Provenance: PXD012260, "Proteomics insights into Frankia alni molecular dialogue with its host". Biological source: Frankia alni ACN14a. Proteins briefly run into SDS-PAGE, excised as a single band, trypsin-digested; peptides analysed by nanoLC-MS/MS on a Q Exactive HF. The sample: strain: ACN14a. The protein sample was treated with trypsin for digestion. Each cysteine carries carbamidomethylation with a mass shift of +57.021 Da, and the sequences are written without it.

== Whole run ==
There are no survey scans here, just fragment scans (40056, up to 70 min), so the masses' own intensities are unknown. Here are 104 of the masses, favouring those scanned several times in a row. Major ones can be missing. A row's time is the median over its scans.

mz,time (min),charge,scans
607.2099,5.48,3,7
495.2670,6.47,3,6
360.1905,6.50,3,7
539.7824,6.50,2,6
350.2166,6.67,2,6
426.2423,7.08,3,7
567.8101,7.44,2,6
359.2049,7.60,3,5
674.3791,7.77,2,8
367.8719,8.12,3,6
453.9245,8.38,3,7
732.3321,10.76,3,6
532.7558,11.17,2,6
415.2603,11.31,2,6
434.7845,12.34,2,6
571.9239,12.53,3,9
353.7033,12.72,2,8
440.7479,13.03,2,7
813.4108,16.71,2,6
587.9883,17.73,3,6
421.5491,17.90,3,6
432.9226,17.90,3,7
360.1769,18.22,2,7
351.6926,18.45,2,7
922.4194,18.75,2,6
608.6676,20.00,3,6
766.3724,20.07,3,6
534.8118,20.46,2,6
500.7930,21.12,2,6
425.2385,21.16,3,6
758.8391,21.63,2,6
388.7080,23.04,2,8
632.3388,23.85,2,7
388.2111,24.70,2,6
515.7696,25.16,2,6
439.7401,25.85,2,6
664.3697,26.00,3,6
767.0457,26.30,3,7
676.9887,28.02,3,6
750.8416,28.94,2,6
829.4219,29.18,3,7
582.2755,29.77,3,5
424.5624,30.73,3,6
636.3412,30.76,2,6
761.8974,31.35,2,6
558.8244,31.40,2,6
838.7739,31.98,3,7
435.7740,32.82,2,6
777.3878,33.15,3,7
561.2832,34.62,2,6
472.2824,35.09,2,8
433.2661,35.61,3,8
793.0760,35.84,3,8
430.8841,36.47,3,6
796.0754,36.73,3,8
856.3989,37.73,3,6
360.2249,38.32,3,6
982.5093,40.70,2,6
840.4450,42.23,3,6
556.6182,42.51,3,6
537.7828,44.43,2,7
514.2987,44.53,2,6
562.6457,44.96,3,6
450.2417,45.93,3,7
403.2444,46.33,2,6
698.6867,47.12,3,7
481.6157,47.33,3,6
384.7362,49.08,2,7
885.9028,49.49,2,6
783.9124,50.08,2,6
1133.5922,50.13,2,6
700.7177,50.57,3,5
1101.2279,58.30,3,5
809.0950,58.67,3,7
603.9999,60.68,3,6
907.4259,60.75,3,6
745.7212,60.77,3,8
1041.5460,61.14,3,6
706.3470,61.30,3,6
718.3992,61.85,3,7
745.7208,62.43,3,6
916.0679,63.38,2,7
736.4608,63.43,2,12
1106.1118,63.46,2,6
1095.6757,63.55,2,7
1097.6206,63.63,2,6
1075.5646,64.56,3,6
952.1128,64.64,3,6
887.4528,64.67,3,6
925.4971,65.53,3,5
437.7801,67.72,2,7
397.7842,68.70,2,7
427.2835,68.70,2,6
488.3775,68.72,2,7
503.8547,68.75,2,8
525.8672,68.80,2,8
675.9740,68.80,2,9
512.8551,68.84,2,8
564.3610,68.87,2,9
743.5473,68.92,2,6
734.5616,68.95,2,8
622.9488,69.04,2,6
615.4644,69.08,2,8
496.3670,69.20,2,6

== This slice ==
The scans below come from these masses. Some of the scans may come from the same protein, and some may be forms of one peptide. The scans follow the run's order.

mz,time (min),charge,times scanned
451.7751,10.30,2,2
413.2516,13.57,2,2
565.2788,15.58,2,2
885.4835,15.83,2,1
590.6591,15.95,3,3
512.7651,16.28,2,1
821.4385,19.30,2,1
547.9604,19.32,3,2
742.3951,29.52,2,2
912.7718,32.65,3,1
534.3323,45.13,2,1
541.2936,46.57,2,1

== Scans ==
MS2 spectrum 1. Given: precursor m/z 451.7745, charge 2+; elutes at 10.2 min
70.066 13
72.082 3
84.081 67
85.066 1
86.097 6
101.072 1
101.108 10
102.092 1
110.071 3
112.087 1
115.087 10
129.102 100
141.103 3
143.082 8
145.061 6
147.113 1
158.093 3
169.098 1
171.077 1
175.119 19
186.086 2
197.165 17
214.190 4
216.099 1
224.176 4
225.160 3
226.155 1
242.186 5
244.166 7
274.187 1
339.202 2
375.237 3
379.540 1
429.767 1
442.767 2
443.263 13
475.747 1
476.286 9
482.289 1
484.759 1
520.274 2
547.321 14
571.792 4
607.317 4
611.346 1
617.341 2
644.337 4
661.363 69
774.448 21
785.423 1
Best candidate: KINATTVR 0.99
Protein: Large ribosomal subunit protein uL30 (rpmD, Q0RRQ3)
Fragment assignments: immonium V at 72.082; immonium K-NH3 at 84.081; immonium L/I at 86.097; a1 at 101.108; immonium R-NH3 at 112.087; y1-NH3 at 158.093; y1 at 175.119; internal-NA at 186.086; a2 at 214.190; b2-H2O at 224.176; b2-NH3 at 225.160; b2 at 242.186; y2 at 274.187; b3-NH3 at 339.202; y3 at 375.237; precursor-H2O++ at 442.767; precursor-NH3++ at 443.263; y4 at 476.286; y5 at 547.321; b6-H2O at 611.346; y6-NH3 at 644.337; y6 at 661.363; y7 at 774.448

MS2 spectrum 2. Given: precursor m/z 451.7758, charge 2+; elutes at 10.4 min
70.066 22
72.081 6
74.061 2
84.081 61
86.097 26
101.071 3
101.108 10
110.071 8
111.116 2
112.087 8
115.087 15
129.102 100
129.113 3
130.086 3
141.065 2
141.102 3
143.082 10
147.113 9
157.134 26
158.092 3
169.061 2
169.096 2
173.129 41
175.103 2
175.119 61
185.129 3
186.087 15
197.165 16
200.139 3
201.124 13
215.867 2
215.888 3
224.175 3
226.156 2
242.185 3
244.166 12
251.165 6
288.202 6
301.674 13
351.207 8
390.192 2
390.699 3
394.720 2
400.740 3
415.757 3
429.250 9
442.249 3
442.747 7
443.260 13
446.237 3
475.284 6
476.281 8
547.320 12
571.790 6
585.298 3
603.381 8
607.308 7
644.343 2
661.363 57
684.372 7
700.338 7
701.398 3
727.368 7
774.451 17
The same precursor as scan 1 and at about the same time. The peaks in common include that scan's b2, y1, y4, y5, y6 and y7.
Best candidate: KINATTVR 0.99
Protein: Large ribosomal subunit protein uL30 (rpmD, Q0RRQ3)
Fragment assignments: immonium V at 72.081; immonium T at 74.061; immonium K-NH3 at 84.081; immonium L/I at 86.097; a1 at 101.108; immonium R-NH3 at 112.087; immonium R at 129.113; y1-NH3 at 158.092; y1 at 175.119; b2-H2O at 224.175; b2 at 242.185; precursor-NH3++ at 443.260; y4 at 476.281; y5 at 547.320; y6-NH3 at 644.343; y6 at 661.363; y7 at 774.451

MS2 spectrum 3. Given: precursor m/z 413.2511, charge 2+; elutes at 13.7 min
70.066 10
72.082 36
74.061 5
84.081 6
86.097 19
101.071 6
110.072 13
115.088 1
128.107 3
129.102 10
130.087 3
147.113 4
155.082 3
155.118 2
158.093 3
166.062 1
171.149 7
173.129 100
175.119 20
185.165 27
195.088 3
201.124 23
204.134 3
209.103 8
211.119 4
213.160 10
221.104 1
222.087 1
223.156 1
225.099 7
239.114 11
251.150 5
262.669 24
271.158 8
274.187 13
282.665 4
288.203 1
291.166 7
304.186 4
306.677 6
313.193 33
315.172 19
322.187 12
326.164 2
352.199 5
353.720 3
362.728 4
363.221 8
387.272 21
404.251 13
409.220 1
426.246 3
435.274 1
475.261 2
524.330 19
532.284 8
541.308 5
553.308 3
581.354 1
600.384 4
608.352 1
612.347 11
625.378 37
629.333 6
Best candidate: TVTHLVR 0.99
Protein: Large ribosomal subunit protein uL30 (rpmD, Q0RRQ3)
Fragment assignments: immonium V at 72.082; a1 at 74.061; immonium L/I at 86.097; immonium H at 110.072; y1-NH3 at 158.093; a2 at 173.129; y1 at 175.119; internal-LV-CO at 185.165; b2 at 201.124; internal-TH-CO at 211.119; internal-LV at 213.160; internal-TH-H2O at 221.104; internal-HL-CO at 223.156; internal-TH at 239.114; internal-HL at 251.150; y4++ at 262.669; y2 at 274.187; y5-H2O++ at 304.186; y5++ at 313.193; internal-THL at 352.199; y6-H2O++ at 353.720; y6++ at 362.728; y3 at 387.272; precursor-H2O++ at 404.251; y4 at 524.330; y5-NH3 at 608.352; y5 at 625.378

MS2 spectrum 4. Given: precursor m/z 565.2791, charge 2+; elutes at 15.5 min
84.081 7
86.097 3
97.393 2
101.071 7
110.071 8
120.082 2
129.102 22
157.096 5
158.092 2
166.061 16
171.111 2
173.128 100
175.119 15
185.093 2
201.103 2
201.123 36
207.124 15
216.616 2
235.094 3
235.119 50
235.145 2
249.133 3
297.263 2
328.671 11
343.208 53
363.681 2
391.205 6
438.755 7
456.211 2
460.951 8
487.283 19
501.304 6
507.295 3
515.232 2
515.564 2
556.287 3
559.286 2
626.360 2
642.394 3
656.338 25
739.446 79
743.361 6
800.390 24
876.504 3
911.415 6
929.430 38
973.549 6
Best candidate: TVEGSPTDPAR 0.99
Protein: NAD(+) kinase (FRAAL0513, Q0RTB3)
Fragment assignments: internal-SP-CO at 157.096; y1-NH3 at 158.092; a2 at 173.128; y1 at 175.119; internal-SP at 185.093; b2 at 201.123; y6++ at 328.671; y3 at 343.208; b5-H2O at 456.211; y5 at 559.286; y6 at 656.338; y7 at 743.361; y8 at 800.390; y9-H2O at 911.415; y9 at 929.430

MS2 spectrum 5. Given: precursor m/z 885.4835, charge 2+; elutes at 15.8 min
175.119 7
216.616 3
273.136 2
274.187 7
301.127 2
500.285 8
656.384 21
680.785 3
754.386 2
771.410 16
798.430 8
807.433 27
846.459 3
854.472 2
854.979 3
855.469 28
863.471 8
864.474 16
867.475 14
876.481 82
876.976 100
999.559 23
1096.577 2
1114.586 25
Best candidate: KINATTVRDDRPEVR 0.90
Protein: Large ribosomal subunit protein uL30 (rpmD, Q0RRQ3)
Fragment assignments: y1 at 175.119; y2 at 274.187; y4 at 500.285; y5 at 656.384; y6-NH3 at 754.386; y6 at 771.410; b14++ at 798.430; precursor-H2O++ at 876.481; precursor-NH3++ at 876.976; b9 at 999.559; b10-H2O at 1096.577; b10 at 1114.586

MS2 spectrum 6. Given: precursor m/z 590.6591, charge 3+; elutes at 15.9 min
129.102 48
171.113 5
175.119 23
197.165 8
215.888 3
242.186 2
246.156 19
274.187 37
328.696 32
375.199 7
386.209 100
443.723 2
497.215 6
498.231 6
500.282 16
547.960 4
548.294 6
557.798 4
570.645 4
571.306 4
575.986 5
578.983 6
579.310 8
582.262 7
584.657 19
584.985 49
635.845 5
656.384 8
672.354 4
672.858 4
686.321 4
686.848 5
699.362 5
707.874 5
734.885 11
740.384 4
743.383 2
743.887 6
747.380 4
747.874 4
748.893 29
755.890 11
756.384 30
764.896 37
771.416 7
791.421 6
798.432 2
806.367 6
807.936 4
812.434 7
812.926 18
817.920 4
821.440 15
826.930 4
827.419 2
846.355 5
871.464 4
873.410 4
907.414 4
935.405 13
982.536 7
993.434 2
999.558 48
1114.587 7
Same neutral mass as scan 5, at another charge and at about the same time. Shared peaks include scan 5's b9, b10, b14++, y1, y2, y4, y5 and y6.
Best candidate: KINATTVRDDRPEVR 0.99
Protein: Large ribosomal subunit protein uL30 (rpmD, Q0RRQ3)
Fragment assignments: y1 at 175.119; b2 at 242.186; y2 at 274.187; y5++ at 328.696; y6++ at 386.209; y7++ at 443.723; internal-DRPE at 498.231; y4 at 500.282; y14+++ at 547.960; y14+++ M+1 at 548.294; b10++ at 557.798; y9++ at 571.306; precursor-H2O+++ at 584.657; precursor-NH3+++ at 584.985; b11++ at 635.845; y5 at 656.384; y11++ at 672.354; y11++ M+1 at 672.858; y12-NH3++ at 699.362; y12++ at 707.874; b13-NH3++ at 740.384; b13++ at 748.893; y13-H2O++ at 755.890; y13-NH3++ at 756.384; y13++ at 764.896; y6 at 771.416; b14++ at 798.432; y14-H2O++ at 812.434; y14-NH3++ at 812.926; y14++ at 821.440; b9-NH3 at 982.536; b9 at 999.558; b10 at 1114.587

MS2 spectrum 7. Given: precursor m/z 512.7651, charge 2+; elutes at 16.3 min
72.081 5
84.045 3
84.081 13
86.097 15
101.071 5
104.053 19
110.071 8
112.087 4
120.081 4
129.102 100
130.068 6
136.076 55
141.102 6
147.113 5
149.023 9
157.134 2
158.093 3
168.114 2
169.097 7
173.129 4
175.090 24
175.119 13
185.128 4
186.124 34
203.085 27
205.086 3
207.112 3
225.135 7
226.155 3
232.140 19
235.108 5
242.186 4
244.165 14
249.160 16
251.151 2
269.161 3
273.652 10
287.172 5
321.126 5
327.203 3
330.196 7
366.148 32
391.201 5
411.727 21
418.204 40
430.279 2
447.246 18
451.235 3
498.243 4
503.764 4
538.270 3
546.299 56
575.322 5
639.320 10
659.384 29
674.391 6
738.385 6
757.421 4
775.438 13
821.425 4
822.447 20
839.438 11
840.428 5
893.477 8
Best candidate: MAYIKGEGR 0.99
Protein: HIT domain-containing protein (FRAAL2130, Q0RNV7)
Fragment assignments: immonium E-H2O at 84.045; immonium K-NH3 at 84.081; immonium L/I at 86.097; immonium M at 104.053; immonium R-NH3 at 112.087; immonium Y at 136.076; y1-NH3 at 158.093; a2 at 175.090; y1 at 175.119; internal-KG at 186.124; b2 at 203.085; internal-AY-CO at 207.112; y2 at 232.140; internal-AY at 235.108; internal-IK at 242.186; y5++ at 273.652; y6++ at 330.196; b3 at 366.148; y7++ at 411.727; y4 at 418.204; y8++ at 447.246; precursor-H2O++ at 503.764; y5 at 546.299; y6 at 659.384; y7 at 822.447; y8 at 893.477

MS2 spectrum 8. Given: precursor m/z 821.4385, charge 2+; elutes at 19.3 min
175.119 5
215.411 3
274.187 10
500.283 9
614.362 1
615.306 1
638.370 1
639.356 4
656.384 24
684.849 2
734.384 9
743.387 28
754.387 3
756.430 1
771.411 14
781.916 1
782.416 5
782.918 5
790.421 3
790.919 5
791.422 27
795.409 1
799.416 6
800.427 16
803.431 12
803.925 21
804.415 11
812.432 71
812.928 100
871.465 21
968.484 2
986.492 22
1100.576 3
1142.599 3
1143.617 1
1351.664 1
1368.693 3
Against scan 5, this peptide measures about 128.09 Da lighter. The peaks in common include scan 5's y1, y2, y4, y5 and y6. Moved by the same mass, divided by the ion's charge: scan 5's b9 to 871.465 (b8 here), b10 to 986.492 (b9 here), b14++ to 734.384 (b13++ here).
Best candidate: INATTVRDDRPEVR 0.90
Protein: Large ribosomal subunit protein uL30 (rpmD, Q0RRQ3)
Fragment assignments: y1 at 175.119; y2 at 274.187; y4 at 500.283; y5-H2O at 638.370; y5-NH3 at 639.356; y5 at 656.384; b12++ at 684.849; b13++ at 734.384; y6-NH3 at 754.387; b7 at 756.430; y6 at 771.411; precursor-H2O++ at 812.432; precursor-NH3++ at 812.928; b8 at 871.465; b9-H2O at 968.484; b9 at 986.492; b10 at 1142.599; b12-NH3 at 1351.664; b12 at 1368.693

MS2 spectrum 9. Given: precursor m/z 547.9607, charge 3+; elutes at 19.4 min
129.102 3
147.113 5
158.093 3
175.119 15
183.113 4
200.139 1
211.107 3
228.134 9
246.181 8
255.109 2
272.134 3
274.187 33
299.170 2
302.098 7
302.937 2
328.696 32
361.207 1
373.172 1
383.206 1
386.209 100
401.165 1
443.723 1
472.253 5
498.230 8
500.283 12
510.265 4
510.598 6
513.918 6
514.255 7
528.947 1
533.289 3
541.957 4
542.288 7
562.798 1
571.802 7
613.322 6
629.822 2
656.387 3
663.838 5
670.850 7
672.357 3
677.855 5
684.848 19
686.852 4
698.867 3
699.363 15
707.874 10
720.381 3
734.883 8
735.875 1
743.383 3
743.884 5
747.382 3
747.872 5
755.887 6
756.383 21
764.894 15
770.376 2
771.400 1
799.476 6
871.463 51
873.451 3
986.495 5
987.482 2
The same neutral mass as scan 8, at another charge and at about the same time. The peaks in common include that scan's b8, b9, b12++, y1, y2, y4 and y5.
Best candidate: INATTVRDDRPEVR 0.99
Protein: Large ribosomal subunit protein uL30 (rpmD, Q0RRQ3)
Fragment assignments: y1-NH3 at 158.093; y1 at 175.119; a2 at 200.139; b2-NH3 at 211.107; b2 at 228.134; internal-RD at 272.134; y2 at 274.187; b3 at 299.170; y5++ at 328.696; internal-RPE at 383.206; y6++ at 386.209; y7++ at 443.723; y12+++ at 472.253; internal-DRPE at 498.230; y4 at 500.283; y13+++ at 510.265; y13+++ M+1 at 510.598; precursor-H2O+++ at 541.957; precursor-NH3+++ at 542.288; b10-H2O++ at 562.798; b10++ at 571.802; y10-NH3++ at 613.322; y5 at 656.387; y11-NH3++ at 663.838; y11++ at 672.357; b12++ at 684.848; y12-H2O++ at 698.867; y12-NH3++ at 699.363; y12++ at 707.874; y13-H2O++ at 755.887; y13-NH3++ at 756.383; y13++ at 764.894; b8 at 871.463; b9 at 986.495

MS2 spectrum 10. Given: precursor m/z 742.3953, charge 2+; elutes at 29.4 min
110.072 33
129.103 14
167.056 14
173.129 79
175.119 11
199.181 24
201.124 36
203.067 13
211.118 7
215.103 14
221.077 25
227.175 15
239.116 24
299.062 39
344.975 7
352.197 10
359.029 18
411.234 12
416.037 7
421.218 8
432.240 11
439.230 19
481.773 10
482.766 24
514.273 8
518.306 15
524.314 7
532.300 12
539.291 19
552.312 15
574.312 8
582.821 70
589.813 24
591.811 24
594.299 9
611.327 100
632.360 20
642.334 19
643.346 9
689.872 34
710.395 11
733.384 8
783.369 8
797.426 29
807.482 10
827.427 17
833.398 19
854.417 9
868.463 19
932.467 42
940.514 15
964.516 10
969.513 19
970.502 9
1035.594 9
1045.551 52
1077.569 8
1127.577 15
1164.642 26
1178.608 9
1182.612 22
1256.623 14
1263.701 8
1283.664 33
Relative to scan 3, the neutral mass is about 658.29 Da heavier. Shared peaks include scan 3's b2. Moved by the same mass, divided by the ion's charge: that scan's y1 to 833.398 (y7 here), y2 to 932.467 (y8 here), y3 to 1045.551 (y9 here), y4 to 1182.612 (y10 here), y4++ to 591.811 (y10++ here).
Best candidate: TVTHLVRVEEVDS 0.90
Protein: Large ribosomal subunit protein uL30 (rpmD, Q0RRQ3)
Fragment assignments: immonium H at 110.072; a2 at 173.129; b2 at 201.124; y2-H2O at 203.067; internal-VD at 215.103; y2 at 221.077; internal-THL at 352.197; a4 at 411.234; b4-H2O at 421.218; b4 at 439.230; y9-H2O++ at 514.273; b9++ at 518.306; b5 at 552.312; b10-NH3++ at 574.312; b10++ at 582.821; y10++ at 591.811; b11++ at 632.360; y11++ at 642.334; b12++ at 689.872; precursor-H2O++ at 733.384; b7 at 807.482; y7 at 833.398; y8 at 932.467; b9 at 1035.594; y9 at 1045.551; b10 at 1164.642; y10 at 1182.612; b11 at 1263.701; y11 at 1283.664
Likely interfering peptide: ILEGTTASVPPQGGR [z=2] - y1 at 175.119; b2 at 227.175; y6 at 611.327; y7 at 710.395; y8 at 797.426; y9 at 868.463; y10 at 969.513; y12 at 1127.577; y13 at 1256.623

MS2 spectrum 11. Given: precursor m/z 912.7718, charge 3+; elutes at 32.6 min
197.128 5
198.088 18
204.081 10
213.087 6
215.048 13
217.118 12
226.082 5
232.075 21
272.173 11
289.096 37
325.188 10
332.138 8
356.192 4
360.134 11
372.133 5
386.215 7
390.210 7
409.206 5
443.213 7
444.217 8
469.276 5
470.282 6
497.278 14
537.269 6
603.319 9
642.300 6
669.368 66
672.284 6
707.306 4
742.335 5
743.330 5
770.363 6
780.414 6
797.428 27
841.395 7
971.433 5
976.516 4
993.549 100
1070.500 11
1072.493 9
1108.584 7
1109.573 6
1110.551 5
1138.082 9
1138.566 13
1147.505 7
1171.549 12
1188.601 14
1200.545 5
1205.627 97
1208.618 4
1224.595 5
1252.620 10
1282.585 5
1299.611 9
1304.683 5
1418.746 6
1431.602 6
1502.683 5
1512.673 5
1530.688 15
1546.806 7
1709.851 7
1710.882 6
Best candidate: unassigned
Several fragments fit a peptide of similar m/z: ACGATGTAAGAHYQNVPDPVQPSVNPR [z=3] - b2 at 232.075; y2 at 272.173; b3 at 289.096; b4 at 360.134; y3 at 386.215; y6 at 669.368; y7 at 797.428; y9 at 993.549; y11 at 1205.627; y13 at 1418.746; b15 at 1431.602; y14 at 1546.806; y15 at 1709.851

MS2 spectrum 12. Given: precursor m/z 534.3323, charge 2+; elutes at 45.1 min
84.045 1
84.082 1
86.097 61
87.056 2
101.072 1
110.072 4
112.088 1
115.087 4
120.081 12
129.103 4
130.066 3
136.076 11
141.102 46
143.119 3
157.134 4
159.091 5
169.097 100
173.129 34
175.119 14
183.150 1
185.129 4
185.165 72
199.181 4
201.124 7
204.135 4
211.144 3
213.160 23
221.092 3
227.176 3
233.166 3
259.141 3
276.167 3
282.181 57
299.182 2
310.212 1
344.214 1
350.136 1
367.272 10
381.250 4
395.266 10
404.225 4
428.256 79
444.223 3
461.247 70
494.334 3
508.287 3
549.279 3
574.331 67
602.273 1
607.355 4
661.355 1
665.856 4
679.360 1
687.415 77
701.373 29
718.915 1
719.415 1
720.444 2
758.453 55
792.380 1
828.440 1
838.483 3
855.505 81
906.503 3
Best candidate: VLPALLGQTR 0.99
Protein: HIT domain-containing protein (FRAAL2130, Q0RNV7)
Fragment assignments: immonium Q-NH3 at 84.045; immonium L/I at 86.097; immonium Q at 101.072; immonium R-NH3 at 112.088; internal-PA-CO at 141.102; internal-AL-CO at 157.134; internal-PA at 169.097; y1 at 175.119; internal-LP-CO at 183.150; internal-AL at 185.129; a2 at 185.165; internal-LL-CO at 199.181; internal-LP at 211.144; b2 at 213.160; internal-LL at 227.176; y2-NH3 at 259.141; y2 at 276.167; internal-LPA at 282.181; b3 at 310.212; y6++ at 344.214; b4 at 381.250; internal-LPAL at 395.266; y3 at 404.225; y8++ at 428.256; y4-NH3 at 444.223; y4 at 461.247; b5 at 494.334; y5 at 574.331; y6 at 687.415; y7 at 758.453; y8-NH3 at 838.483; y8 at 855.505
Likely interfering peptide: YGELVYGLR [z=2] - b2 at 221.092; b3 at 350.136; y4 at 508.287; y5 at 607.355; y6 at 720.444; y8 at 906.503

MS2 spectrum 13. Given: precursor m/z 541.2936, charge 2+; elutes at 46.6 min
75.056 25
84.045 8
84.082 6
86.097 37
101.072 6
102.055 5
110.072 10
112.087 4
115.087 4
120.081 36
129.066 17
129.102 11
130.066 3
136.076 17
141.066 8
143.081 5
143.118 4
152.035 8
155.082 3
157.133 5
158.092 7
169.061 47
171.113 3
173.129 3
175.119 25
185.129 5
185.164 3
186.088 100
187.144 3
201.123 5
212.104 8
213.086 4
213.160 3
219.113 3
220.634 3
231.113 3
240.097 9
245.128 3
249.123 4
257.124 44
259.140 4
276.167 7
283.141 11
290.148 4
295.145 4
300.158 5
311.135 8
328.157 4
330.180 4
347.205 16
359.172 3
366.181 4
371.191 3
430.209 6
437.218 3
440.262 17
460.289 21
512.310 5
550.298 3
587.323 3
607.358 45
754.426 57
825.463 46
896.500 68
Best candidate: GQAAFFLATR 0.99
Protein: NAD(+) kinase (FRAAL0513, Q0RTB3)
Fragment assignments: immonium Q-NH3 at 84.045; immonium L/I at 86.097; immonium Q at 101.072; immonium R-NH3 at 112.087; internal-AA-CO at 115.087; immonium F at 120.081; internal-AA at 143.081; internal-LA-CO at 157.133; a2 at 158.092; b2-NH3 at 169.061; y1 at 175.119; internal-LA at 185.129; b2 at 186.088; internal-AF at 219.113; b3-NH3 at 240.097; b3 at 257.124; y2-NH3 at 259.140; y2 at 276.167; internal-AAF at 290.148; internal-FF at 295.145; b4-NH3 at 311.135; y3-NH3 at 330.180; y3 at 347.205; internal-AFF at 366.181; internal-AAFF at 437.218; y4 at 460.289; y5 at 607.358; y6 at 754.426; y7 at 825.463; y8 at 896.500

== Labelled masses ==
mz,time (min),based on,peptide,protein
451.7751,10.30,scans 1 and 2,KINATTVR,rpmD
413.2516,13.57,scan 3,TVTHLVR,rpmD
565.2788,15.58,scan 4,TVEGSPTDPAR,NAD(+) kinase (Q0RTB3)
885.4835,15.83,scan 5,KINATTVRDDRPEVR,rpmD
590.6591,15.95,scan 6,KINATTVRDDRPEVR,rpmD
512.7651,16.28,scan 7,MAYIKGEGR,HIT domain-containing protein (Q0RNV7)
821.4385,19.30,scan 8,INATTVRDDRPEVR,rpmD
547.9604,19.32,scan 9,INATTVRDDRPEVR,rpmD
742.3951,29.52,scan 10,TVTHLVRVEEVDS,rpmD
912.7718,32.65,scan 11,unknown,-
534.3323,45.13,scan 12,VLPALLGQTR,HIT domain-containing protein (Q0RNV7)
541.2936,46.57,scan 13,GQAAFFLATR,NAD(+) kinase (Q0RTB3)

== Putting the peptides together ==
- Scans 1, 2, 3, 5, 6, 8, 9 and 10: 5 peptides of Large ribosomal subunit protein uL30 (rpmD, Q0RRQ3). These scans cover residues 30-44 and 49-61 of its 61 residues.
- Scans 4 and 13: 2 peptides of NAD(+) kinase (FRAAL0513, Q0RTB3). These scans cover residues 27-36 and 135-145 of its 307 residues.
- Scans 7 and 12: 2 peptides of HIT domain-containing protein (FRAAL2130, Q0RNV7). These scans cover residues 1-9 and 134-143 of its 168 residues.